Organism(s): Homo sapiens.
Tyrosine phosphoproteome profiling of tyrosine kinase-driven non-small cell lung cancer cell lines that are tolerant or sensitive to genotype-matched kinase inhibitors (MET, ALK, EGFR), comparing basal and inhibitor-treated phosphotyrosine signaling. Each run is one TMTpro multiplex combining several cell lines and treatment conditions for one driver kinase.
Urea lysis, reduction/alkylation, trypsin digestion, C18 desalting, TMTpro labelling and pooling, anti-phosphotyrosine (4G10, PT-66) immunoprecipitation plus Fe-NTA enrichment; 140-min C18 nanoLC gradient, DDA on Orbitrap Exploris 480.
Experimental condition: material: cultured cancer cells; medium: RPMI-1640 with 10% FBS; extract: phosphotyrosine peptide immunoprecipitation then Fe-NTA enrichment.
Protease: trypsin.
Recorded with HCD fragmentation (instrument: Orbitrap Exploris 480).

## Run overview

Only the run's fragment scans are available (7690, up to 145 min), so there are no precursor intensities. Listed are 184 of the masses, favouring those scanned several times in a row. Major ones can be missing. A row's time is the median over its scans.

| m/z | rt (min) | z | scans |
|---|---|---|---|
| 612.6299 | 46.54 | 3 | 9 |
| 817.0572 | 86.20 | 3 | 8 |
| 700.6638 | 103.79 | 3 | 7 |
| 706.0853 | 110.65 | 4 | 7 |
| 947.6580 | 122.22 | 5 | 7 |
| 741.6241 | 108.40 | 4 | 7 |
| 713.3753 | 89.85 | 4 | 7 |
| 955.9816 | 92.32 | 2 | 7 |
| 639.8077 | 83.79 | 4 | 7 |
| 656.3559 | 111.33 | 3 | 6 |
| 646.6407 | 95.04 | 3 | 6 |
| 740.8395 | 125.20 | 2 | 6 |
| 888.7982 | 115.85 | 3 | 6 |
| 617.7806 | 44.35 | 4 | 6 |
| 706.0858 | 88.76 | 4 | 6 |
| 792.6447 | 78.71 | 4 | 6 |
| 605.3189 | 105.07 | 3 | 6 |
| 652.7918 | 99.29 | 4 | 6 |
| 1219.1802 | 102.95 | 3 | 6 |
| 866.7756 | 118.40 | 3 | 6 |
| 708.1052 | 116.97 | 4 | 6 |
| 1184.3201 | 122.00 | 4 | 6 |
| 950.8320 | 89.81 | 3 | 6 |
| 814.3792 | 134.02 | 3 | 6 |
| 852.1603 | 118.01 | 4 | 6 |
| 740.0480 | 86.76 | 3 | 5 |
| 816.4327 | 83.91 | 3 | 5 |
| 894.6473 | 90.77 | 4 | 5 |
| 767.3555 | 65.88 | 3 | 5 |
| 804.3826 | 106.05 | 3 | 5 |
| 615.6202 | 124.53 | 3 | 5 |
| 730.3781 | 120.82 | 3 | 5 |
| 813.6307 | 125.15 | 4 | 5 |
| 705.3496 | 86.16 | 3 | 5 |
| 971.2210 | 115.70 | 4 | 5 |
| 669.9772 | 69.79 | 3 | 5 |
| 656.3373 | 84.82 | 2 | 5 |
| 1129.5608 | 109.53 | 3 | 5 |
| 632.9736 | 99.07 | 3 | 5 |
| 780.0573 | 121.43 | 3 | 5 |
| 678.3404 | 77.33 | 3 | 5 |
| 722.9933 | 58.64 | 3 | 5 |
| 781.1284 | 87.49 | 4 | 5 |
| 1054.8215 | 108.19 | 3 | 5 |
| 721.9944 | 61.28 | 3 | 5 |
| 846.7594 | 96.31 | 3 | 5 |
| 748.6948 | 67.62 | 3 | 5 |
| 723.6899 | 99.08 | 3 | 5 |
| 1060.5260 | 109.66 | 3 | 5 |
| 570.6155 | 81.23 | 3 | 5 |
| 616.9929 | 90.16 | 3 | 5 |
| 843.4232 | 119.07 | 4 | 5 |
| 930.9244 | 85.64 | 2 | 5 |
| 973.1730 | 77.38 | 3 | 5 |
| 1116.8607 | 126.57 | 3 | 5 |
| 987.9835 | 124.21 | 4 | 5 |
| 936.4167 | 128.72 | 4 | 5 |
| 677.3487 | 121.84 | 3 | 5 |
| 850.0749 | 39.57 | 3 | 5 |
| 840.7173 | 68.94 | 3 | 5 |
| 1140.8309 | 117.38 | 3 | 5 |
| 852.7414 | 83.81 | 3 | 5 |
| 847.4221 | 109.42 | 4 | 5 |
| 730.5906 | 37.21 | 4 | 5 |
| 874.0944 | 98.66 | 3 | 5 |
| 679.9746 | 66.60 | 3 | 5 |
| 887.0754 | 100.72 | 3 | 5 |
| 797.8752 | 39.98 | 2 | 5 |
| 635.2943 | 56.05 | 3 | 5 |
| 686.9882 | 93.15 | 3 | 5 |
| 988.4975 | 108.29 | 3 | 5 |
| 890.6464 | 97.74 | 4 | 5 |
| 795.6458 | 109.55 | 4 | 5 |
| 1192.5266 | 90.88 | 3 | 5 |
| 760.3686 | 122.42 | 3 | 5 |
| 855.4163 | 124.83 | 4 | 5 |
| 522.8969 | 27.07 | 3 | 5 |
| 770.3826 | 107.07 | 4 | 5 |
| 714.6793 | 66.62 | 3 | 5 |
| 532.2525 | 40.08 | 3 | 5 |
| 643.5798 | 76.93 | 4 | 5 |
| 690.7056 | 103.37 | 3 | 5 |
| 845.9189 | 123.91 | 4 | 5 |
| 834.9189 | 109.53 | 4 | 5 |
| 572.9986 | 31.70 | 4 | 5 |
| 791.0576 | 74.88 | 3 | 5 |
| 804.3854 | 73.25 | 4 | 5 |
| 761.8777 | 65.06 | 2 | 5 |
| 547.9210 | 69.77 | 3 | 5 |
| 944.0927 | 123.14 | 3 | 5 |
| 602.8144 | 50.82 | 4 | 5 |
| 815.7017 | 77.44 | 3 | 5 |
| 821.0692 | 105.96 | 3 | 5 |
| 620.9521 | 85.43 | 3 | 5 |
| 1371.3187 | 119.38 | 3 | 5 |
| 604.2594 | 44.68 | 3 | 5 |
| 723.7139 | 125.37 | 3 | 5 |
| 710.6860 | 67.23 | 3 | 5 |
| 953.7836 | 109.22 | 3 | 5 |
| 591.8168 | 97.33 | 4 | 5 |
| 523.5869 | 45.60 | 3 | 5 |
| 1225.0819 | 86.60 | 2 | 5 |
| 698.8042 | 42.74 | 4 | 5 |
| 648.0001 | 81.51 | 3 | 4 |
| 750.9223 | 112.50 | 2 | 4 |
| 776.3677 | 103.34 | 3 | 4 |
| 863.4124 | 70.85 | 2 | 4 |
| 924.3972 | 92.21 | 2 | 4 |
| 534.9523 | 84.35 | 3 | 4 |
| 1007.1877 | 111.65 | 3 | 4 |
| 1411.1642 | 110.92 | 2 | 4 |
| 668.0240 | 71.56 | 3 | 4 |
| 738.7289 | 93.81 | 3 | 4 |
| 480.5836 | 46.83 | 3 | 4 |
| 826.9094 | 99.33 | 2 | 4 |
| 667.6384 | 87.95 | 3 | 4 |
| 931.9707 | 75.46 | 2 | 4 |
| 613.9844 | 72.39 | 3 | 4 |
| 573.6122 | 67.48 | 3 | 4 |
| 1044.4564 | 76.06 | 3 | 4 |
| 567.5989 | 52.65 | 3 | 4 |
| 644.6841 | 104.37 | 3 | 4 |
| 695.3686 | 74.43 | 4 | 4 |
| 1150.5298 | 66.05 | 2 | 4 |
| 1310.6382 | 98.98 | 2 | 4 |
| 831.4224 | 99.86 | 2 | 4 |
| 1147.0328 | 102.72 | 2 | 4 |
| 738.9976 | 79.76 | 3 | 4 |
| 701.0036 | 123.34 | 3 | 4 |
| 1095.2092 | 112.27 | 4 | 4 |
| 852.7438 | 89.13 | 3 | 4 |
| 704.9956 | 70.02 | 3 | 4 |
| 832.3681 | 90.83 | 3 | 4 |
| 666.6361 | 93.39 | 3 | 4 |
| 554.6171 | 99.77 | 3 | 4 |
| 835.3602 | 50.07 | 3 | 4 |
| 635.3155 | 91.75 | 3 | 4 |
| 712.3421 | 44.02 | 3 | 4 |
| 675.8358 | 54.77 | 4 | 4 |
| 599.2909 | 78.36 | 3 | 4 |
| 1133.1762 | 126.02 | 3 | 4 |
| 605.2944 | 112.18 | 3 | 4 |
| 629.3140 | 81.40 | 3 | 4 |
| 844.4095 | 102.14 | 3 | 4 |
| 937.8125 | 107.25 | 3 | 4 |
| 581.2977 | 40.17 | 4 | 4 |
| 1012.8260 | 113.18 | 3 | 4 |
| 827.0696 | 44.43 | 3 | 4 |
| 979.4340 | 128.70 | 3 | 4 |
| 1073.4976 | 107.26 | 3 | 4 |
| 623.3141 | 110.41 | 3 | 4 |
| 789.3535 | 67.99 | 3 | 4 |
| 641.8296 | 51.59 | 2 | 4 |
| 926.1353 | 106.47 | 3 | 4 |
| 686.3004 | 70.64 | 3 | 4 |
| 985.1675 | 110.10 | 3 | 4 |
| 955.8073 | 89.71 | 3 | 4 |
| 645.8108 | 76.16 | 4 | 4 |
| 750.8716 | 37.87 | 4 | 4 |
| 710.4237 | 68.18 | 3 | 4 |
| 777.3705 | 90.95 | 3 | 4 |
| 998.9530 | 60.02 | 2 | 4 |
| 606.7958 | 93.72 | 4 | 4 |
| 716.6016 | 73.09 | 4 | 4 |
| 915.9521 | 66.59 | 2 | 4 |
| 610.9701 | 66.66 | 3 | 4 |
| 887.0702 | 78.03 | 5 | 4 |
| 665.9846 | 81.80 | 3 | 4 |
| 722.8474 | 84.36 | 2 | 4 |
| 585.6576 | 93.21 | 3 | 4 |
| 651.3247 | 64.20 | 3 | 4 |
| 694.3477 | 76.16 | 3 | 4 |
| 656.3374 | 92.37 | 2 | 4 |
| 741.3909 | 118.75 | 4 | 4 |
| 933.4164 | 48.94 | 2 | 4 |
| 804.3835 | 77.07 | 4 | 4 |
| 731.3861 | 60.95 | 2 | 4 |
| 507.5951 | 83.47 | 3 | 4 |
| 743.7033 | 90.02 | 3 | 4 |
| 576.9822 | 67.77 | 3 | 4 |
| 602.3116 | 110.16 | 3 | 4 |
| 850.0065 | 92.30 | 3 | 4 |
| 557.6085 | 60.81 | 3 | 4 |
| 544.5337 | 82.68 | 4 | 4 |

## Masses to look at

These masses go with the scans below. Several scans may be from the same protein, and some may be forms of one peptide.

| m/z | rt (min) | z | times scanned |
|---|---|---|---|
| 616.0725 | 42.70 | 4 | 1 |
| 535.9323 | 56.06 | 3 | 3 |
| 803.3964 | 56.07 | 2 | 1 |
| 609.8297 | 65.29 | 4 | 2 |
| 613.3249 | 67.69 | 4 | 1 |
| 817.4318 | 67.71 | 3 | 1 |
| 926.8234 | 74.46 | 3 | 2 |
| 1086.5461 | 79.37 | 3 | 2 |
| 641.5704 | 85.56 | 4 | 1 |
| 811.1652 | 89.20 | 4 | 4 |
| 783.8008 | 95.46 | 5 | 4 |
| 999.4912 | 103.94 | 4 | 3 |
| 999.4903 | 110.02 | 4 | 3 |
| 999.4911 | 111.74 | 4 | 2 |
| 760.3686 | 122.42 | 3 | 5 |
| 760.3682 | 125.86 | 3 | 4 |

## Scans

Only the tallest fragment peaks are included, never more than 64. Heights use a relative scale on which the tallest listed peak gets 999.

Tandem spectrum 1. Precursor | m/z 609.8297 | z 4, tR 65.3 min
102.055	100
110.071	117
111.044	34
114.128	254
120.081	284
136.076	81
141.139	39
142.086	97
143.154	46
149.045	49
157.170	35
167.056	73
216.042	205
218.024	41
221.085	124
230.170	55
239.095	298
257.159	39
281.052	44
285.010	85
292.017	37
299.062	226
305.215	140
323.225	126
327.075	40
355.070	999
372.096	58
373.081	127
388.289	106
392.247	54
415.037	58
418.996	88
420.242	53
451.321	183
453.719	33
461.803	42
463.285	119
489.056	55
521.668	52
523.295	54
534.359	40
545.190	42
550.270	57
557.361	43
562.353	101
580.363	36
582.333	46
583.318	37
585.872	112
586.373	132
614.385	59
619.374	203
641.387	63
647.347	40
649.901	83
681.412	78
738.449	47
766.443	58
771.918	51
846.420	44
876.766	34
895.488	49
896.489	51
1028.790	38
Proposed peptide: (+304.21)-SAVGFEY(+79.97)QGK(+304.21)TEK(+304.21) [very high]
Peak assignments: 102.055 = imm(E); 120.081 = imm(F); 136.076 = imm(Y); 216.042 = imm(Y(ph)); 305.215 = intact tag; 392.247 = b(1); 451.321 = y(1); 463.285 = b(2); 534.359 = a(3); 557.361 = y(4)(2+); 562.353 = b(3); 580.363 = y(2); 585.872 = y(5)(2+); 586.373 = y(5)(2+) M+1; 619.374 = b(4); 641.387 = y(6)-NH3(2+); 649.901 = y(6)(2+); 681.412 = y(3); 738.449 = a(5); 766.443 = b(5); 895.488 = b(6); 896.489 = b(6) M+1

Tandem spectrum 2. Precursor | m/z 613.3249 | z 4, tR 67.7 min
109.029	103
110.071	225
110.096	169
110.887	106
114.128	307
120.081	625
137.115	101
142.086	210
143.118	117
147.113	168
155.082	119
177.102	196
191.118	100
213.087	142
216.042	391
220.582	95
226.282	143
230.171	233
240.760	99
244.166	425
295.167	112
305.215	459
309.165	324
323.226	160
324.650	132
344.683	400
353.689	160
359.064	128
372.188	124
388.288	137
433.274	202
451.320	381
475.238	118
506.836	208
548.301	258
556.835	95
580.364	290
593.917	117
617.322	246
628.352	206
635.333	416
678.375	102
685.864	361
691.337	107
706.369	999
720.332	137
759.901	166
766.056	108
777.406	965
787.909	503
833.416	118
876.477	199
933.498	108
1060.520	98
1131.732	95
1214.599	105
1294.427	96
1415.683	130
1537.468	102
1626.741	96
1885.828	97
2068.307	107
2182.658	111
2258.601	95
Proposed peptide: (+304.21)-QDSAAVGFDY(+79.97)K(+304.21)EK(+304.21) [very high]
Peak assignments: 120.081 = imm(F); 216.042 = imm(Y(ph)); 305.215 = intact tag; 359.064 = internal DY(+79.97); 433.274 = b(1); 451.320 = y(1); 506.836 = y(3)(2+); 548.301 = b(2); 580.364 = y(2); 617.322 = b(3)-H2O; 628.352 = y(4)(2+); 635.333 = b(3); 678.375 = a(4); 685.864 = y(5)(2+); 706.369 = b(4); 777.406 = b(5); 787.909 = y(7)(2+); 876.477 = b(6); 933.498 = b(7)

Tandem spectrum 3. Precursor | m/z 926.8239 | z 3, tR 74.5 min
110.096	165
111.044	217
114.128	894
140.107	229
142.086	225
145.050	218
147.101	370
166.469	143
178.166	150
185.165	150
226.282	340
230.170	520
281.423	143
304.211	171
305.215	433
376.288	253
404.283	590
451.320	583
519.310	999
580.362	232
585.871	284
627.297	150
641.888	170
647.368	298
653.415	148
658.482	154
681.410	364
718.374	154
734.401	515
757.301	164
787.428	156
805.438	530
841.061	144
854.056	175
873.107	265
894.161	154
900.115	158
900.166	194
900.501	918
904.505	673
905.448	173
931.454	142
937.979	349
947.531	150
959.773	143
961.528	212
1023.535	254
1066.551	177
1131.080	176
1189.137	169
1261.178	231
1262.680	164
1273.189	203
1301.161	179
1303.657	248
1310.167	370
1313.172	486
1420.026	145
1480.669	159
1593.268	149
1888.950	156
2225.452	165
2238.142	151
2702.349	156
Compared with scan 1, this peptide measures about 342.16 Da heavier. Shared peaks include that scan's y(1), y(2), y(3) and y(5)(2+). Moved by the same mass: that scan's b(1) to 734.401 (b(4) here), b(2) to 805.438 (b(5) here), b(3) to 904.505 (b(6) here), b(4) to 961.528 (b(7) here).
Proposed peptide: (+304.21)-VDQSAVGFEY(+79.97)QGK(+304.21)TEK(+304.21) [very high]
Peak assignments: 305.215 = intact tag; 376.288 = a(1); 404.283 = b(1); 451.320 = y(1); 519.310 = b(2); 580.362 = y(2); 585.871 = y(5)(2+); 647.368 = b(3); 681.410 = y(3); 734.401 = b(4); 787.428 = b(5)-H2O; 805.438 = b(5); 894.161 = prec-H3PO4(3+); 904.505 = b(6); 937.979 = y(10)(2+); 961.528 = b(7); 1066.551 = y(13)(2+); 1480.669 = b(10)

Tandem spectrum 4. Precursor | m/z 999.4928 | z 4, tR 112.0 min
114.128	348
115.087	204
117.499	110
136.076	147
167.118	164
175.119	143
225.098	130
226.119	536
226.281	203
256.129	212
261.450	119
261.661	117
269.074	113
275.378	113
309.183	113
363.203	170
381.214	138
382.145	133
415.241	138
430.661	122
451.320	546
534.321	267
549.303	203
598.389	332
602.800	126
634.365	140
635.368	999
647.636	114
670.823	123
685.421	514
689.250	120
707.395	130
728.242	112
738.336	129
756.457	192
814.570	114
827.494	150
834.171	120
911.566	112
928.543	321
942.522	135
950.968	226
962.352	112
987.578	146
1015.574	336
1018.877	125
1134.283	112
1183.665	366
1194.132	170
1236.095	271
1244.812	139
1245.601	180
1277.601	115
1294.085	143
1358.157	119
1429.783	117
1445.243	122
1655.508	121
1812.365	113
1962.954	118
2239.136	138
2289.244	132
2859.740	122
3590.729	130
Proposed peptide: (+304.21)-TQTPPVSPAPQPTEERLPSS(+79.97)PVY(+79.97)EDAASFK(+304.21) [low]; (+304.21)-TQTPPVSPAPQPTEERLPS(+79.97)SPVY(+79.97)EDAASFK(+304.21) [very low]; (+304.21)-TQTPPVSPAPQPT(+79.97)EERLPSSPVY(+79.97)EDAASFK(+304.21) [very low]
The fragments leave the site open.
Peak assignments for the leading candidate: 136.076 = imm(Y); 256.129 = internal SPA; 381.214 = internal PPVS; 451.320 = y(1); 534.321 = b(2); 549.303 = internal PPVSPA; 598.389 = y(2); 635.368 = b(3); 685.421 = y(3); 756.457 = y(4); 827.494 = y(5); 928.543 = b(6); 942.522 = y(6); 987.578 = a(7); 1015.574 = b(7); 1183.665 = b(9); 1194.132 = b(20)-H3PO4(2+); 1294.085 = y(19)(2+)

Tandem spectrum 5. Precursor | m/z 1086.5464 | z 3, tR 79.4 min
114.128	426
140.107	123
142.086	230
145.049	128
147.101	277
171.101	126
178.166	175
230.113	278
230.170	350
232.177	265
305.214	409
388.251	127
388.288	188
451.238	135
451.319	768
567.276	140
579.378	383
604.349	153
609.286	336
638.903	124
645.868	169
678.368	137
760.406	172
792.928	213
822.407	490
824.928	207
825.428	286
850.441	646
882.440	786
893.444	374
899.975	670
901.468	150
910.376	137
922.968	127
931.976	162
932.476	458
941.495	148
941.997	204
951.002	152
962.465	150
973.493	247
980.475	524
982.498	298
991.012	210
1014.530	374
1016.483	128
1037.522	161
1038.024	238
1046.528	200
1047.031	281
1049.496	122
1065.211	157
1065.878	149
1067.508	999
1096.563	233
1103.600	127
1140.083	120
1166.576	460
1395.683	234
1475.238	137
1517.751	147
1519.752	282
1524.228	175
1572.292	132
Proposed peptide: (+304.21)-M(+15.99)DK(+304.21)NASTFEDVTQVSSAY(+79.97)QK(+304.21) [very high]
Peak assignments: 230.113 = internal TQ; 305.214 = intact tag; 451.319 = y(1); 567.276 = b(2); 579.378 = y(2); 760.406 = b(8)(2+); 822.407 = y(3); 824.928 = b(9)(2+); 825.428 = b(9)(2+) M+1; 882.440 = b(10)(2+); 893.444 = y(4); 922.968 = b(11)-H2O(2+); 931.976 = b(11)(2+); 962.465 = y(5)-H2O; 973.493 = b(12)-H2O(2+); 980.475 = y(5); 982.498 = b(12)(2+); 1037.522 = b(13)-H2O(2+); 1038.024 = b(13)-NH3(2+); 1046.528 = b(13)(2+); 1047.031 = b(13)(2+) M+1; 1049.496 = y(6)-H2O; 1065.211 = prec-CH4SO(3+); 1067.508 = y(6); 1166.576 = y(7); 1395.683 = y(9)

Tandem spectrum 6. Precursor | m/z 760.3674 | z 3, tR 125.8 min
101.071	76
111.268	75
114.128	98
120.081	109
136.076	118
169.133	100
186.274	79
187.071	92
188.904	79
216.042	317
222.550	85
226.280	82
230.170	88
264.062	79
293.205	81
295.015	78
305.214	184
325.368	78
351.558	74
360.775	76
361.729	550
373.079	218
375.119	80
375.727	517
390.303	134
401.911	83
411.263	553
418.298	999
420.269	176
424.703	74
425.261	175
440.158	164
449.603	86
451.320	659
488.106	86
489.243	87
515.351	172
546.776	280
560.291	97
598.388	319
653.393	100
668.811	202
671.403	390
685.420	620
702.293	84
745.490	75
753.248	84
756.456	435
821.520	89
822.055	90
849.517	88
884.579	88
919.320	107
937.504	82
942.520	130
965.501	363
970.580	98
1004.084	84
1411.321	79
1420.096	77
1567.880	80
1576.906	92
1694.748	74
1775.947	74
Proposed peptide: (+304.21)-LPSS(+79.97)PVY(+79.97)EDAASFK(+304.21) [high]; (+304.21)-LPS(+79.97)SPVY(+79.97)EDAASFK(+304.21) [very low]
The fragments leave the site open.
Peak assignments for the leading candidate: 120.081 = imm(F); 136.076 = imm(Y); 216.042 = imm(Y(ph)); 305.214 = intact tag; 390.303 = a(1); 418.298 = b(1); 440.158 = internal PVY(+79.97); 451.320 = y(1); 488.106 = internal Y(+79.97)ED; 515.351 = b(2); 598.388 = y(2); 671.403 = b(4)-H3PO4; 685.420 = y(3); 756.456 = y(4); 937.504 = a(6); 942.520 = y(6); 965.501 = b(6)

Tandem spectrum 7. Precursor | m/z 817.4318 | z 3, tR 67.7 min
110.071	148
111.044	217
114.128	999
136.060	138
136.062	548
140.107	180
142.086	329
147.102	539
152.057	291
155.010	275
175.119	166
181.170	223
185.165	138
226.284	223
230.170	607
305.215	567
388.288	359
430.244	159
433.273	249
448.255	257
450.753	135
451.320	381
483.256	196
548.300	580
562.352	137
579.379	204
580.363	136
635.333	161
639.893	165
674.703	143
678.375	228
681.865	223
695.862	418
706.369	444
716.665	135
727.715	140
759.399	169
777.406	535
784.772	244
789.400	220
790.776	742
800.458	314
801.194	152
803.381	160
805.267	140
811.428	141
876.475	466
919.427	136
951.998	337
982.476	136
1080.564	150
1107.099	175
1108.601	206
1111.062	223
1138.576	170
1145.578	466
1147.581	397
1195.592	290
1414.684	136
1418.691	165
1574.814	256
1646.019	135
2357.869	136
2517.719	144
The same neutral mass as scan 2, at another charge and at about the same time. Recurring here: scan 2's b(1), b(2), b(3), b(4), b(5), b(6), y(1) and y(2).
Proposed peptide: (+304.21)-QDSAAVGFDY(+79.97)K(+304.21)EK(+304.21) [very high]
Peak assignments: 305.215 = intact tag; 433.273 = b(1); 451.320 = y(1); 548.300 = b(2); 562.352 = y(2)-H2O; 580.363 = y(2); 635.333 = b(3); 678.375 = a(4); 706.369 = b(4); 759.399 = y(6)(2+); 777.406 = b(5); 784.772 = prec-H3PO4(3+); 811.428 = prec-H2O(3+); 876.475 = b(6); 951.998 = y(11)(2+); 1080.564 = b(8); 1195.592 = b(9); 1574.814 = y(7)

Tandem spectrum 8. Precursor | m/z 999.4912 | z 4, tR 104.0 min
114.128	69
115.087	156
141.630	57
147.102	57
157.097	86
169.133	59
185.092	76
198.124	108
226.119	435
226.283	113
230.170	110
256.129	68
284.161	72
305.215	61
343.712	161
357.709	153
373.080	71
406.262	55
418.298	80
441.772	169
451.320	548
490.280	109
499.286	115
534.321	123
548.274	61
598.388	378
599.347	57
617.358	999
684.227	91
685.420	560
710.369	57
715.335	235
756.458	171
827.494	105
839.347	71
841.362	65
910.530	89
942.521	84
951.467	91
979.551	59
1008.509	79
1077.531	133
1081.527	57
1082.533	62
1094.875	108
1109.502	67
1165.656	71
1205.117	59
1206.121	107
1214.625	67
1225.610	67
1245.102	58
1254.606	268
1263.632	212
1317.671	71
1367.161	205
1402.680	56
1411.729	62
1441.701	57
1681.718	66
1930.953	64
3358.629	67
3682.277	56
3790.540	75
Against scan 6, this peptide measures about 1715.86 Da heavier. Shared peaks include scan 6's y(1), y(2), y(3), y(4) and y(6).
Proposed peptide: (+304.21)-TQT(+79.97)PPVSPAPQPTEERLPSS(+79.97)PVYEDAASFK(+304.21) [low]; (+304.21)-TQT(+79.97)PPVSPAPQPTEERLPS(+79.97)SPVYEDAASFK(+304.21) [very low]; (+304.21)-TQT(+79.97)PPVSPAPQPT(+79.97)EERLPSSPVYEDAASFK(+304.21) [very low]; (+304.21)-TQT(+79.97)PPVSPAPQPTEERLPSSPVY(+79.97)EDAASFK(+304.21) [very low]
The fragments leave the site open.
Peak assignments for the leading candidate: 157.097 = internal SP-CO; 185.092 = internal SP; 198.124 = internal PQ-CO; 226.119 = internal PQ; 256.129 = internal SPA; 284.161 = internal PVS; 305.215 = intact tag; 406.262 = b(1); 451.320 = y(1); 534.321 = b(2); 598.388 = y(2); 617.358 = b(3)-H3PO4; 685.420 = y(3); 715.335 = b(3); 756.458 = y(4); 827.494 = y(5); 910.530 = b(6)-H3PO4; 942.521 = y(6); 1008.509 = b(6); 1077.531 = b(7)-H2O; 1081.527 = y(16)-H2O(2+); 1165.656 = b(9)-H3PO4; 1205.117 = y(19)-H3PO4(2+); 1245.102 = y(19)-H2O(2+); 1263.632 = b(9); 1317.671 = y(21)-H3PO4(2+); 1441.701 = y(23)-H2O(2+)

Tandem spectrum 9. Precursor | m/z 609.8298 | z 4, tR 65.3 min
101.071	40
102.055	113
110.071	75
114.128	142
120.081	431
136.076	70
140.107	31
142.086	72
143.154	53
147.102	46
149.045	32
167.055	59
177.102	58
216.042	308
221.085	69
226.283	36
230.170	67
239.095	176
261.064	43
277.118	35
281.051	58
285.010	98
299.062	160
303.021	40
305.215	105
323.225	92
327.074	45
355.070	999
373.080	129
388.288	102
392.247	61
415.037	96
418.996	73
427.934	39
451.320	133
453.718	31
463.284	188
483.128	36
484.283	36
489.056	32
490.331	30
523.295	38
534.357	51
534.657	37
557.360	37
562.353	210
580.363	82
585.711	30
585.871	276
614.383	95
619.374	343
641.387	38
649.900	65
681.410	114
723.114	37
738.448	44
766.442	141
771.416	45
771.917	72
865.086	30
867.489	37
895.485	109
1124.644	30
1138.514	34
The same precursor as scan 1 and at about the same time. Recurring here: that scan's b(5), b(6), y(1), y(2), y(3), y(4)(2+), y(5)(2+) and y(6)(2+).
Proposed peptide: (+304.21)-SAVGFEY(+79.97)QGK(+304.21)TEK(+304.21) [very high]
Peak assignments: 101.071 = imm(Q); 102.055 = imm(E); 120.081 = imm(F); 136.076 = imm(Y); 216.042 = imm(Y(ph)); 305.215 = intact tag; 392.247 = b(1); 451.320 = y(1); 463.284 = b(2); 534.357 = a(3); 557.360 = y(4)(2+); 562.353 = b(3); 580.363 = y(2); 585.871 = y(5)(2+); 619.374 = b(4); 641.387 = y(6)-NH3(2+); 649.900 = y(6)(2+); 681.410 = y(3); 738.448 = a(5); 766.442 = b(5); 771.416 = y(7)(2+); 771.917 = y(7)(2+) M+1; 867.489 = a(6); 895.485 = b(6); 1138.514 = b(7)

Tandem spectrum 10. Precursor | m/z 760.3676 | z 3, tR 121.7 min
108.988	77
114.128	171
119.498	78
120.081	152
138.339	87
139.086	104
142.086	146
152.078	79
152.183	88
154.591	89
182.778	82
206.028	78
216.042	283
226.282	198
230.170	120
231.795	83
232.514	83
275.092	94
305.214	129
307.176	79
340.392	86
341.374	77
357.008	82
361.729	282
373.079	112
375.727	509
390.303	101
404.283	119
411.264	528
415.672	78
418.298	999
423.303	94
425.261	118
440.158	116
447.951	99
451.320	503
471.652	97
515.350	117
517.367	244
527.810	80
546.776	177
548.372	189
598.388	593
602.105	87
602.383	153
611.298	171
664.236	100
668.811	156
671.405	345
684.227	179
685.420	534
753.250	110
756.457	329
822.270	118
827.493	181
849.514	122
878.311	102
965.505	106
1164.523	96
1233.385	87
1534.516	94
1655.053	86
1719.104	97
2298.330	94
Same precursor as scan 6, but 4 min earlier. Recurring here: that scan's b(1), b(2), b(6), y(1), y(2), y(3) and y(4).
Proposed peptide: (+304.21)-LPSS(+79.97)PVY(+79.97)EDAASFK(+304.21) [very high]
Peak assignments: 120.081 = imm(F); 216.042 = imm(Y(ph)); 305.214 = intact tag; 390.303 = a(1); 418.298 = b(1); 440.158 = internal PVY(+79.97); 451.320 = y(1); 515.350 = b(2); 598.388 = y(2); 602.383 = b(3); 671.405 = b(4)-H3PO4; 684.227 = internal PVY(+79.97)ED; 685.420 = y(3); 756.457 = y(4); 827.493 = y(5); 965.505 = b(6)

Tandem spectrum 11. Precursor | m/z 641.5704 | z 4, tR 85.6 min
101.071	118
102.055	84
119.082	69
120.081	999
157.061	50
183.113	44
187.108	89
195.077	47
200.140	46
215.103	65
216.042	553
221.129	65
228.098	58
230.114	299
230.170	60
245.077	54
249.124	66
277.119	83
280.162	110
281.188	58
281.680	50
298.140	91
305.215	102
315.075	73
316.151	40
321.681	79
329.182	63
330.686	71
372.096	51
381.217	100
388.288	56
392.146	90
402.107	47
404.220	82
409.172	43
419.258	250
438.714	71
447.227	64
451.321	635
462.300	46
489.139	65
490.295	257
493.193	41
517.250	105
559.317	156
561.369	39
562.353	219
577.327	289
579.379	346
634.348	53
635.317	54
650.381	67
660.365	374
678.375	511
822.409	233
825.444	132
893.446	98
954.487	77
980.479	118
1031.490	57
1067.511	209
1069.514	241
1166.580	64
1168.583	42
Relative to scan 5, this peptide measures about 694.36 Da lighter. Shared peaks include scan 5's y(1), y(2), y(3), y(4), y(5), y(6) and y(7).
Proposed peptide: (+304.21)-NASTFEDVTQVSSAY(+79.97)QK(+304.21) [very high]
Peak assignments: 101.071 = imm(Q); 102.055 = imm(E); 120.081 = imm(F); 187.108 = internal VS; 215.103 = internal DV; 216.042 = imm(Y(ph)); 221.129 = internal TF-CO; 230.114 = internal TQ; 245.077 = internal ED; 249.124 = internal TF; 277.119 = internal FE; 281.680 = y(2)-NH3(2+); 298.140 = internal DVT-H2O; 305.215 = intact tag; 315.075 = internal AY(+79.97); 316.151 = internal DVT; 329.182 = internal VTQ; 372.096 = internal Y(+79.97)Q; 392.146 = internal FED; 402.107 = internal SAY(+79.97); 419.258 = b(1); 438.714 = y(4)-NH3(2+); 447.227 = y(4)(2+); 451.321 = y(1); 462.300 = a(2); 489.139 = internal SSAY(+79.97); 490.295 = b(2); 493.193 = internal TFED; 559.317 = b(3)-H2O; 561.369 = y(2)-H2O; 562.353 = y(2)-NH3; 577.327 = b(3); 579.379 = y(2); 650.381 = a(4); 660.365 = b(4)-H2O; 678.375 = b(4); 822.409 = y(3); 825.444 = b(5); 893.446 = y(4); 954.487 = b(6); 980.479 = y(5); 1067.511 = y(6); 1069.514 = b(7); 1166.580 = y(7); 1168.583 = b(8)

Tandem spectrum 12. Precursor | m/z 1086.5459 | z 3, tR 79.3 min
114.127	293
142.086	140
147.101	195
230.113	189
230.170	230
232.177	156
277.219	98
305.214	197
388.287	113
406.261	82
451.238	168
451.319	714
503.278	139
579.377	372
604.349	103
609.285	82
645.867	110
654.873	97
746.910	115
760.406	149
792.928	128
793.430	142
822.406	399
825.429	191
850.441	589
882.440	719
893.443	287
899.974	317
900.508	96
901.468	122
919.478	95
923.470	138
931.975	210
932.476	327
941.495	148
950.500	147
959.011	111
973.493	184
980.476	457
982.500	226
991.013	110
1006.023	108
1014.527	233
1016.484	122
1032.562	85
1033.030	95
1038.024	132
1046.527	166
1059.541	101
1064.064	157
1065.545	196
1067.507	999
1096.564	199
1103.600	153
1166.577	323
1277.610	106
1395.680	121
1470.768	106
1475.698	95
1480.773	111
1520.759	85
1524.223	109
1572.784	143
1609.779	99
The same precursor as scan 5 and at about the same time. The peaks in common include scan 5's y(1), y(2), y(3), y(4), y(5), y(6), y(7) and y(9).
Proposed peptide: (+304.21)-M(+15.99)DK(+304.21)NASTFEDVTQVSSAY(+79.97)QK(+304.21) [very high]
Peak assignments: 230.113 = internal TQ; 305.214 = intact tag; 451.319 = y(1); 503.278 = b(2)-CH4SO; 579.377 = y(2); 760.406 = b(8)(2+); 822.406 = y(3); 882.440 = b(10)(2+); 893.443 = y(4); 931.975 = b(11)(2+); 932.476 = b(11)(2+) M+1; 973.493 = b(12)-H2O(2+); 980.476 = y(5); 982.500 = b(12)(2+); 1038.024 = b(13)-NH3(2+); 1046.527 = b(13)(2+); 1067.507 = y(6); 1166.577 = y(7); 1277.610 = y(8)-NH3; 1395.680 = y(9); 1609.779 = y(11)

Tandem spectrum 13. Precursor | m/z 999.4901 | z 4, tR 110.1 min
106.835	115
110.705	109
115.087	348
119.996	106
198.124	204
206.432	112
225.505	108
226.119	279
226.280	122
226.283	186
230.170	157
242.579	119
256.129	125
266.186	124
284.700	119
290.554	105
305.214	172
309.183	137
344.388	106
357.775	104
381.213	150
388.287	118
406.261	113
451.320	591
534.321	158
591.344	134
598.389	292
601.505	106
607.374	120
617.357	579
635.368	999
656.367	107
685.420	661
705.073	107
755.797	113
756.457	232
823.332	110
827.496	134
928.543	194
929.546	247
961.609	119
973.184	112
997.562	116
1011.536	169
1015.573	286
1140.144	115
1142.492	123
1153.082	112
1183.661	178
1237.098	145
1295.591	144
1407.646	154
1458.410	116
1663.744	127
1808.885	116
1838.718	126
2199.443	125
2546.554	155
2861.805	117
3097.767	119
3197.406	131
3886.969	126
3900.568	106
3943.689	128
Relative to scan 10, the neutral mass is about 1715.85 Da heavier. Recurring here: scan 10's y(1), y(2), y(3), y(4) and y(5).
Proposed peptide: (+304.21)-TQTPPVSPAPQPTEERLPSS(+79.97)PVY(+79.97)EDAASFK(+304.21) [low]; (+304.21)-TQTPPVSPAPQPTEERLPS(+79.97)SPVY(+79.97)EDAASFK(+304.21) [very low]; (+304.21)-TQTPPVSPAPQPT(+79.97)EERLPSSPVY(+79.97)EDAASFK(+304.21) [very low]
The fragments leave the site open.
Peak assignments for the leading candidate: 198.124 = internal PQ-CO; 226.119 = internal PQ; 256.129 = internal SPA; 305.214 = intact tag; 381.213 = internal PPVS; 406.261 = b(1); 451.320 = y(1); 534.321 = b(2); 598.389 = y(2); 607.374 = a(3); 617.357 = b(3)-H2O; 635.368 = b(3); 685.420 = y(3); 756.457 = y(4); 827.496 = y(5); 928.543 = b(6); 997.562 = b(7)-H2O; 1015.573 = b(7); 1183.661 = b(9)

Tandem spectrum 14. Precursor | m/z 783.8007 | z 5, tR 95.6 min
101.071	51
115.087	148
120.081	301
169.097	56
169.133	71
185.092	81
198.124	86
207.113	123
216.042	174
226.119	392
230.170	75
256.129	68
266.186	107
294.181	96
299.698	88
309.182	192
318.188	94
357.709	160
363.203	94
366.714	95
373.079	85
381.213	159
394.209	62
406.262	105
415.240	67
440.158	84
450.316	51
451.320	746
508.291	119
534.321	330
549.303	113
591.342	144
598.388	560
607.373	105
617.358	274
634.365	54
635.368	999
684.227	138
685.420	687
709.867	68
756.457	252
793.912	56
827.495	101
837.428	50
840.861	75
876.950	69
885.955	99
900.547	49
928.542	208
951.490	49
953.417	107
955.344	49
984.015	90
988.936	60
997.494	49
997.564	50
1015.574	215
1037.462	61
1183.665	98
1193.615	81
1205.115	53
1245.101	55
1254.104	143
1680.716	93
Proposed peptide: (+304.21)-TQTPPVSPAPQPTEERLPSSPVY(+79.97)EDAASFK(+304.21) [low]; (+304.21)-TQTPPVSPAPQPTEERLPSS(+79.97)PVYEDAASFK(+304.21) [very low]; (+304.21)-TQTPPVSPAPQPTEERLPS(+79.97)SPVYEDAASFK(+304.21) [very low]
The fragments leave the site open.
Peak assignments for the leading candidate: 101.071 = imm(Q); 120.081 = imm(F); 169.097 = internal PA; 185.092 = internal SP; 198.124 = internal PQ-CO; 216.042 = imm(Y(ph)); 226.119 = internal PQ; 256.129 = internal SPA; 294.181 = internal PPV; 299.698 = y(2)(2+); 373.079 = internal Y(+79.97)E; 381.213 = internal PPVS; 394.209 = internal PAPQ; 406.262 = b(1); 440.158 = internal PVY(+79.97); 451.320 = y(1); 534.321 = b(2); 549.303 = internal PPVSPA; 598.388 = y(2); 607.373 = a(3); 617.358 = b(3)-H2O; 635.368 = b(3); 684.227 = internal PVY(+79.97)ED; 685.420 = y(3); 756.457 = y(4); 827.495 = y(5); 900.547 = a(6); 928.542 = b(6); 997.564 = b(7)-H2O; 1015.574 = b(7); 1183.665 = b(9); 1245.101 = y(19)-H2O(2+); 1254.104 = y(19)(2+)

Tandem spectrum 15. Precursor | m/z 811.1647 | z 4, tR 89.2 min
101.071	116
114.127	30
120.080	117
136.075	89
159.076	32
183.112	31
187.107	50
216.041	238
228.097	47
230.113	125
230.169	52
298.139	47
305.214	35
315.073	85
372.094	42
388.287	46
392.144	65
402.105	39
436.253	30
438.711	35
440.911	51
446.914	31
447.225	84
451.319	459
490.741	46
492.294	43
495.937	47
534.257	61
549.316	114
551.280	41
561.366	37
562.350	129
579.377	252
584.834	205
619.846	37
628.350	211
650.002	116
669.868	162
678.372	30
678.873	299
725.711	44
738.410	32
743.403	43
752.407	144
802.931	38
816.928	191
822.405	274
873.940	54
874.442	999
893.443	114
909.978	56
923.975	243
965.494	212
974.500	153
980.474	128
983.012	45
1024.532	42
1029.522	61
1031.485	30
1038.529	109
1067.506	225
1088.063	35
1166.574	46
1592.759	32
Against scan 12, the neutral mass is about 15.99 Da lighter. Recurring here: that scan's y(1), y(2), y(3), y(4), y(5), y(6) and y(7). Shifted by that mass, divided by the ion's charge: that scan's b(8)(2+) to 752.407, b(10)(2+) to 874.442, b(11)(2+) to 923.975, b(12)(2+) to 974.500, b(13)(2+) to 1038.529.
Proposed peptide: (+304.21)-MDK(+304.21)NASTFEDVTQVSSAY(+79.97)QK(+304.21) [very high]
Peak assignments: 101.071 = imm(Q); 120.080 = imm(F); 136.075 = imm(Y); 159.076 = internal AS; 187.107 = internal VS; 216.041 = imm(Y(ph)); 230.113 = internal TQ; 305.214 = intact tag; 315.073 = internal AY(+79.97); 372.094 = internal Y(+79.97)Q; 392.144 = internal FED; 402.105 = internal SAY(+79.97); 436.253 = b(1); 438.711 = y(4)-NH3(2+); 447.225 = y(4)(2+); 451.319 = y(1); 490.741 = y(5)(2+); 492.294 = b(3)(2+); 534.257 = y(6)(2+); 549.316 = b(4)(2+); 551.280 = b(2); 561.366 = y(2)-H2O; 562.350 = y(2)-NH3; 579.377 = y(2); 584.834 = b(5)(2+); 628.350 = b(6)(2+); 669.868 = b(7)-H2O(2+); 678.873 = b(7)(2+); 743.403 = b(8)-H2O(2+); 752.407 = b(8)(2+); 816.928 = b(9)(2+); 822.405 = y(3); 874.442 = b(10)(2+); 893.443 = y(4); 923.975 = b(11)(2+); 965.494 = b(12)-H2O(2+); 974.500 = b(12)(2+); 980.474 = y(5); 1029.522 = b(13)-H2O(2+); 1038.529 = b(13)(2+); 1067.506 = y(6); 1088.063 = b(14)(2+); 1166.574 = y(7); 1592.759 = y(11)-NH3

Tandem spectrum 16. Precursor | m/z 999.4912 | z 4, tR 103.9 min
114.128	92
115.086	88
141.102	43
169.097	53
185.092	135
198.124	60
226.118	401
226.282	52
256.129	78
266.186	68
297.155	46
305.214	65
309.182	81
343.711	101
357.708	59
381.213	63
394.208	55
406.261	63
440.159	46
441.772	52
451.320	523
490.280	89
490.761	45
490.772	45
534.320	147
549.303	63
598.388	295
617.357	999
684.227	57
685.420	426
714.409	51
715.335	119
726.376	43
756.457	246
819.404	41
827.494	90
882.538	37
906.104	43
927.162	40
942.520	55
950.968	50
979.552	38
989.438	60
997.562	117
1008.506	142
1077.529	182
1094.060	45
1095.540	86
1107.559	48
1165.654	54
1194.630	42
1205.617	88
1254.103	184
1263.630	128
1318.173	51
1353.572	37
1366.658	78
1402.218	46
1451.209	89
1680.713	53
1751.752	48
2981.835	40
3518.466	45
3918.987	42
Against scan 10, the neutral mass is about 1715.85 Da heavier. Shared peaks include scan 10's y(1), y(2), y(3), y(4) and y(5).
Proposed peptide: (+304.21)-TQT(+79.97)PPVSPAPQPTEERLPSSPVY(+79.97)EDAASFK(+304.21) [moderate]; (+304.21)-TQT(+79.97)PPVSPAPQPTEERLPSS(+79.97)PVYEDAASFK(+304.21) [very low]
The fragments leave the site open.
Peak assignments for the leading candidate: 141.102 = internal PA-CO; 169.097 = internal PA; 185.092 = internal SP; 198.124 = internal PQ-CO; 226.118 = internal PQ; 256.129 = internal SPA; 297.155 = internal APQ; 305.214 = intact tag; 381.213 = internal PPVS; 394.208 = internal PAPQ; 406.261 = b(1); 440.159 = internal PVY(+79.97); 451.320 = y(1); 534.320 = b(2); 549.303 = internal PPVSPA; 598.388 = y(2); 617.357 = b(3)-H3PO4; 684.227 = internal PVY(+79.97)ED; 685.420 = y(3); 714.409 = b(4)-H3PO4; 715.335 = b(3); 726.376 = internal PTEERL; 756.457 = y(4); 827.494 = y(5); 942.520 = y(6); 997.562 = b(7)-H3PO4; 1008.506 = b(6); 1077.529 = b(7)-H2O; 1095.540 = b(7); 1107.559 = b(17)(2+); 1165.654 = b(9)-H3PO4; 1254.103 = y(19)(2+); 1263.630 = b(9); 1366.658 = y(21)(2+)

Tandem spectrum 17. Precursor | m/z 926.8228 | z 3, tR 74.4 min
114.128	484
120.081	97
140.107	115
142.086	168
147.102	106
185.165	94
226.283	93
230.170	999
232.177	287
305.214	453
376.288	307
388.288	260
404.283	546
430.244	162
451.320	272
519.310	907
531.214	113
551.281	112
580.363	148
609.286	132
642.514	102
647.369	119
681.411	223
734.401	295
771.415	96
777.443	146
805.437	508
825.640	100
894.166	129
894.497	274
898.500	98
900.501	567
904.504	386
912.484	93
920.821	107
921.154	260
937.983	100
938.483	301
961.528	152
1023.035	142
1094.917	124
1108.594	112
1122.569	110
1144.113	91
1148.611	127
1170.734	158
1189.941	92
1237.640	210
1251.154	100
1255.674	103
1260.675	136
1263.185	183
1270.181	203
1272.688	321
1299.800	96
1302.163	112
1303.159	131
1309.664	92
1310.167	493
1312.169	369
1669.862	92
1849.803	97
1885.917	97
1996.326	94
The same precursor as scan 3 and at about the same time. Shared peaks include scan 3's b(4), b(5), b(6), b(7), y(1), y(2), y(3) and y(10)(2+).
Proposed peptide: (+304.21)-VDQSAVGFEY(+79.97)QGK(+304.21)TEK(+304.21) [very high]
Peak assignments: 120.081 = imm(F); 305.214 = intact tag; 376.288 = a(1); 404.283 = b(1); 451.320 = y(1); 519.310 = b(2); 580.363 = y(2); 647.369 = b(3); 681.411 = y(3); 734.401 = b(4); 771.415 = y(7)(2+); 777.443 = a(5); 805.437 = b(5); 894.166 = prec-H3PO4(3+); 894.497 = prec-H3PO4(3+) M+1; 904.504 = b(6); 920.821 = prec-H2O(3+); 921.154 = prec-NH3(3+); 937.983 = y(10)(2+); 961.528 = b(7); 1023.035 = y(12)(2+); 1108.594 = b(8); 1170.734 = y(5); 1237.640 = b(9)

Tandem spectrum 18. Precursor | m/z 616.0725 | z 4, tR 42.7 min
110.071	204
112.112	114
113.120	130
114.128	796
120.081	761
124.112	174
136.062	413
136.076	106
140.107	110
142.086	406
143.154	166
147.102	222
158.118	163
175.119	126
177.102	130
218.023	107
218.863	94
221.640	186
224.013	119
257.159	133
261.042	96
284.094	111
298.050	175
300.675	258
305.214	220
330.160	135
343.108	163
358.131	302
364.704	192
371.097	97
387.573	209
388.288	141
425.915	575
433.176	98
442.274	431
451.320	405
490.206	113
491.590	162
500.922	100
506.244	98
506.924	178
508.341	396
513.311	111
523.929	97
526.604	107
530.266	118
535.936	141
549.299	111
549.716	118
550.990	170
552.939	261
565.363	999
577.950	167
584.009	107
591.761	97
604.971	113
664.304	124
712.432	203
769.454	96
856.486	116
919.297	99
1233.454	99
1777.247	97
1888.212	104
Proposed peptide: (+304.21)-HASQK(+304.21)DY(+79.97)SSGFGGK(+304.21) [high]; (+304.21)-HASQK(+304.21)DYS(+79.97)SGFGGK(+304.21) [very low]
The fragments leave the site open.
Peak assignments for the leading candidate: 110.071 = imm(H); 120.081 = imm(F); 136.076 = imm(Y); 221.640 = b(1)(2+); 257.159 = b(2)(2+); 300.675 = b(3)(2+); 305.214 = intact tag; 364.704 = b(4)(2+); 387.573 = b(5)(3+); 425.915 = b(6)(3+); 442.274 = b(1); 451.320 = y(1); 506.924 = b(7)(3+); 508.341 = y(2); 513.311 = b(2); 535.936 = b(8)(3+); 565.363 = y(3); 712.432 = y(4); 769.454 = y(5); 856.486 = y(6)

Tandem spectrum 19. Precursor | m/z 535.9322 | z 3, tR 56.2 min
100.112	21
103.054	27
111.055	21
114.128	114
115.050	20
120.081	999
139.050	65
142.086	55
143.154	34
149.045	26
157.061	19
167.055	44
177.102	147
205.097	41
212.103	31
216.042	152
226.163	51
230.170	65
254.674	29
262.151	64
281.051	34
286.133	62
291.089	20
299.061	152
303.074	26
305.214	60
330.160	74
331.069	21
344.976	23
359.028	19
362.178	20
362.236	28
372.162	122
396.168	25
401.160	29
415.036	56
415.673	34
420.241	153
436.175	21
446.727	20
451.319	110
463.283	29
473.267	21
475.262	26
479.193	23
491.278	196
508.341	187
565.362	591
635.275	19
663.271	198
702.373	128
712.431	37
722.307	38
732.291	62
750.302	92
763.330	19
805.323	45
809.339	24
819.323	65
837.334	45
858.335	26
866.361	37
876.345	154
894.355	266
Compared with scan 18, this peptide measures about 855.49 Da lighter. The peaks in common include that scan's y(1), y(2), y(3) and y(4).
Proposed peptide: (+304.21)-DY(+79.97)SSGFGGK(+304.21) [very high]
Peak assignments: 115.050 = internal GG; 120.081 = imm(F); 177.102 = internal GF-CO; 205.097 = internal GF; 216.042 = imm(Y(ph)); 226.163 = y(1)(2+); 254.674 = y(2)(2+); 303.074 = internal Y(+79.97)S-CO; 305.214 = intact tag; 331.069 = internal Y(+79.97)S; 420.241 = b(1); 451.319 = y(1); 508.341 = y(2); 565.362 = y(3); 635.275 = a(2); 663.271 = b(2); 712.431 = y(4); 722.307 = a(3); 732.291 = b(3)-H2O; 750.302 = b(3); 809.339 = a(4); 819.323 = b(4)-H2O; 837.334 = b(4); 866.361 = a(5); 876.345 = b(5)-H2O; 894.355 = b(5)

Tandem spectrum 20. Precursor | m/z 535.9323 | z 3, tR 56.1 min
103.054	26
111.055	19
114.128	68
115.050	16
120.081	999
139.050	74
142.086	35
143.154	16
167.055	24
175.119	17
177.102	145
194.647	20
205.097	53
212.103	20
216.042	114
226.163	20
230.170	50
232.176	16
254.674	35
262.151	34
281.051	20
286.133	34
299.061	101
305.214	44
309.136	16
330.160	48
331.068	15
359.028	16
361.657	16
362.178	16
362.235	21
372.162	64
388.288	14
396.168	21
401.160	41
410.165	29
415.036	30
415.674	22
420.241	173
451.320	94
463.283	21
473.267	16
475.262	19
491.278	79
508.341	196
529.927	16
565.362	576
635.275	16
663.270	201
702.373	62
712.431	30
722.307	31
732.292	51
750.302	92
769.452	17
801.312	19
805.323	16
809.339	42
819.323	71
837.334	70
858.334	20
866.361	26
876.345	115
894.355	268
Same precursor as scan 19 and at about the same time. The peaks in common include that scan's b(4), b(5), y(1), y(1)(2+), y(2), y(2)(2+), y(3) and y(4).
Proposed peptide: (+304.21)-DY(+79.97)SSGFGGK(+304.21) [very high]
Peak assignments: 115.050 = internal GG; 120.081 = imm(F); 177.102 = internal GF-CO; 205.097 = internal GF; 216.042 = imm(Y(ph)); 226.163 = y(1)(2+); 254.674 = y(2)(2+); 305.214 = intact tag; 331.068 = internal Y(+79.97)S; 420.241 = b(1); 451.320 = y(1); 508.341 = y(2); 529.927 = prec-H2O(3+); 565.362 = y(3); 635.275 = a(2); 663.270 = b(2); 712.431 = y(4); 722.307 = a(3); 732.292 = b(3)-H2O; 750.302 = b(3); 769.452 = y(5); 809.339 = a(4); 819.323 = b(4)-H2O; 837.334 = b(4); 866.361 = a(5); 876.345 = b(5)-H2O; 894.355 = b(5)

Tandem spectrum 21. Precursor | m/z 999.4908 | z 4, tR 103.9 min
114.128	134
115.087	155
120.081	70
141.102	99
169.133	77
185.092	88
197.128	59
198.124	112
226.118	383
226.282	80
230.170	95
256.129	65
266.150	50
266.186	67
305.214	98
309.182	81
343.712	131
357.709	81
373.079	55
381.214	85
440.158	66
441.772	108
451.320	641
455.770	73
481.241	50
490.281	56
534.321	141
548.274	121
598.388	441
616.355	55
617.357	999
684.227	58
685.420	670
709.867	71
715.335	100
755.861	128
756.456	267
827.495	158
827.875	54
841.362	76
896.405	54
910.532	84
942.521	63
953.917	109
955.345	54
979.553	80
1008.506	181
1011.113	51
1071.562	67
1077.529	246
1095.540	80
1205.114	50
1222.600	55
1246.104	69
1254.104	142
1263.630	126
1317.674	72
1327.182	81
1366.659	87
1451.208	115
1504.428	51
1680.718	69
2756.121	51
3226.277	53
Against scan 10, this peptide measures about 1715.85 Da heavier. Shared peaks include that scan's y(1), y(2), y(3), y(4) and y(5).
Proposed peptide: (+304.21)-TQT(+79.97)PPVSPAPQPTEERLPSSPVY(+79.97)EDAASFK(+304.21) [low]; (+304.21)-TQT(+79.97)PPVSPAPQPTEERLPSS(+79.97)PVYEDAASFK(+304.21) [very low]
The fragments leave the site open.
Peak assignments for the leading candidate: 120.081 = imm(F); 169.133 = internal PV-CO; 185.092 = internal SP; 197.128 = internal PV; 198.124 = internal PQ-CO; 226.118 = internal PQ; 256.129 = internal SPA; 266.150 = internal PAP; 305.214 = intact tag; 373.079 = internal Y(+79.97)E; 381.214 = internal PPVS; 440.158 = internal PVY(+79.97); 451.320 = y(1); 534.321 = b(2); 598.388 = y(2); 617.357 = b(3)-H3PO4; 684.227 = internal PVY(+79.97)ED; 685.420 = y(3); 715.335 = b(3); 755.861 = y(10)(2+); 756.456 = y(4); 827.495 = y(5); 910.532 = b(6)-H3PO4; 942.521 = y(6); 1008.506 = b(6); 1071.562 = y(7); 1077.529 = b(7)-H2O; 1095.540 = b(7); 1254.104 = y(19)(2+); 1263.630 = b(9); 1366.659 = y(21)(2+)

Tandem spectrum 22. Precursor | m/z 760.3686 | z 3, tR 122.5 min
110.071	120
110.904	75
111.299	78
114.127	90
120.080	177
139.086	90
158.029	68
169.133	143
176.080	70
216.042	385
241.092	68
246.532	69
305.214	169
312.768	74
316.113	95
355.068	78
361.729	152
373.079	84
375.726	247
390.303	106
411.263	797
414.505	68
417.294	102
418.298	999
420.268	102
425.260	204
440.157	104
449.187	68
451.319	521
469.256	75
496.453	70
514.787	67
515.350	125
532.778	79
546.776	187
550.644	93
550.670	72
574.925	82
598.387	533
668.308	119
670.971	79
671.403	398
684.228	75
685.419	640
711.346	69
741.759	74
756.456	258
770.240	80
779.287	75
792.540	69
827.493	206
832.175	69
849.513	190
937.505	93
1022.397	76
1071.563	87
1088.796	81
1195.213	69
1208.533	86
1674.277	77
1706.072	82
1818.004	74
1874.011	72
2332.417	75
The same precursor as scan 10. Recurring here: that scan's b(1), b(2), y(1), y(2), y(3), y(4) and y(5).
Proposed peptide: (+304.21)-LPSS(+79.97)PVY(+79.97)EDAASFK(+304.21) [high]; (+304.21)-LPS(+79.97)SPVY(+79.97)EDAASFK(+304.21) [very low]
The fragments leave the site open.
Peak assignments for the leading candidate: 120.080 = imm(F); 216.042 = imm(Y(ph)); 305.214 = intact tag; 316.113 = internal EDA; 355.068 = internal Y(+79.97)E-H2O; 373.079 = internal Y(+79.97)E; 390.303 = a(1); 418.298 = b(1); 440.157 = internal PVY(+79.97); 451.319 = y(1); 515.350 = b(2); 598.387 = y(2); 671.403 = b(4)-H3PO4; 684.228 = internal PVY(+79.97)ED; 685.419 = y(3); 756.456 = y(4); 827.493 = y(5); 1071.563 = y(7); 1208.533 = b(7)

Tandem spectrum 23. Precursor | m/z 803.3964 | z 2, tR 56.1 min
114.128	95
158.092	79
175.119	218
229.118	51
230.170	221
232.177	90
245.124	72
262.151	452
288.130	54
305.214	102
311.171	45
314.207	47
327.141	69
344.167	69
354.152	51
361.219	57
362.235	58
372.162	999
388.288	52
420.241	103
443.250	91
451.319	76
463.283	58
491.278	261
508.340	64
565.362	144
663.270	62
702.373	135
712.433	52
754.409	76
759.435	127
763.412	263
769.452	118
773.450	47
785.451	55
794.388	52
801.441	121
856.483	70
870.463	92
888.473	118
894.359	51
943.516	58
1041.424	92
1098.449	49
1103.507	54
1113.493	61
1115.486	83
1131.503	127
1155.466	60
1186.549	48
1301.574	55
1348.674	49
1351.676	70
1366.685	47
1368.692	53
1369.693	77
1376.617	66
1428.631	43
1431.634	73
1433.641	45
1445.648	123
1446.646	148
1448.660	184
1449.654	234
The same neutral mass as scan 20, at another charge and at about the same time. Shared peaks include scan 20's b(1), b(2), b(5), y(1), y(2), y(3), y(4) and y(5).
Proposed peptide: (+304.21)-DY(+79.97)SSGFGGK(+304.21) [very high]
Peak assignments: 305.214 = intact tag; 420.241 = b(1); 451.319 = y(1); 508.340 = y(2); 565.362 = y(3); 663.270 = b(2); 712.433 = y(4); 754.409 = prec-H3PO4(2+); 769.452 = y(5); 794.388 = prec-H2O(2+); 856.483 = y(6); 894.359 = b(5); 943.516 = y(7); 1041.424 = b(6); 1098.449 = b(7); 1155.466 = b(8); 1186.549 = y(8)

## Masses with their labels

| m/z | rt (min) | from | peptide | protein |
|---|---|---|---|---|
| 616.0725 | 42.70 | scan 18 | (+304.21)-HASQK(+304.21)DY(+79.97)SSGFGGK(+304.21) (site uncertain) | CTTN |
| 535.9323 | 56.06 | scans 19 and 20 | (+304.21)-DY(+79.97)SSGFGGK(+304.21) | CTTN |
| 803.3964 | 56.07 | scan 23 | (+304.21)-DY(+79.97)SSGFGGK(+304.21) | CTTN |
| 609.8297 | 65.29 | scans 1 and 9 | (+304.21)-SAVGFEY(+79.97)QGK(+304.21)TEK(+304.21) | CTTN |
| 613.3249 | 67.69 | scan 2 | (+304.21)-QDSAAVGFDY(+79.97)K(+304.21)EK(+304.21) | CTTN |
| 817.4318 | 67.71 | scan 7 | (+304.21)-QDSAAVGFDY(+79.97)K(+304.21)EK(+304.21) | CTTN |
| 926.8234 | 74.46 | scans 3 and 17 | (+304.21)-VDQSAVGFEY(+79.97)QGK(+304.21)TEK(+304.21) | CTTN |
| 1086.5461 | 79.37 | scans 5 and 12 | (+304.21)-M(+15.99)DK(+304.21)NASTFEDVTQVSSAY(+79.97)QK(+304.21) | CTTN |
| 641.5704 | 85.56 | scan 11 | (+304.21)-NASTFEDVTQVSSAY(+79.97)QK(+304.21) | CTTN |
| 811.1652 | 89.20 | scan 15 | (+304.21)-MDK(+304.21)NASTFEDVTQVSSAY(+79.97)QK(+304.21) | CTTN |
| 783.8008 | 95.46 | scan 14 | (+304.21)-TQTPPVSPAPQPTEERLPSSPVY(+79.97)EDAASFK(+304.21) (site uncertain) | CTTN |
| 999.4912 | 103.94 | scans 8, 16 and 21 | (+304.21)-TQT(+79.97)PPVSPAPQPTEERLPSSPVY(+79.97)EDAASFK(+304.21) (site uncertain) | CTTN |
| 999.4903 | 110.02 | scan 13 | (+304.21)-TQTPPVSPAPQPTEERLPSS(+79.97)PVY(+79.97)EDAASFK(+304.21) (uncertain) | CTTN, if the peptide is right |
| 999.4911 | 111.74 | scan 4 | (+304.21)-TQTPPVSPAPQPTEERLPSS(+79.97)PVY(+79.97)EDAASFK(+304.21) (site uncertain) | CTTN |
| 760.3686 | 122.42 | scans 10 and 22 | (+304.21)-LPSS(+79.97)PVY(+79.97)EDAASFK(+304.21) | CTTN |
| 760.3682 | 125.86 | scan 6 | (+304.21)-LPSS(+79.97)PVY(+79.97)EDAASFK(+304.21) (site uncertain) | CTTN |

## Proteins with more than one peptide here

- Scans 1, 2, 3, 4, 5, 6, 7, 8, 9, 10, 11, 12, 14, 15, 16, 17, 18, 19, 20, 22 and 23: 9 peptides of Src substrate cortactin (CTTN, Q14247). These scans cover residues 132-161, 280-292, 317-336 and 399-428 of its 550 residues. Scans 13 and 21 may belong here too.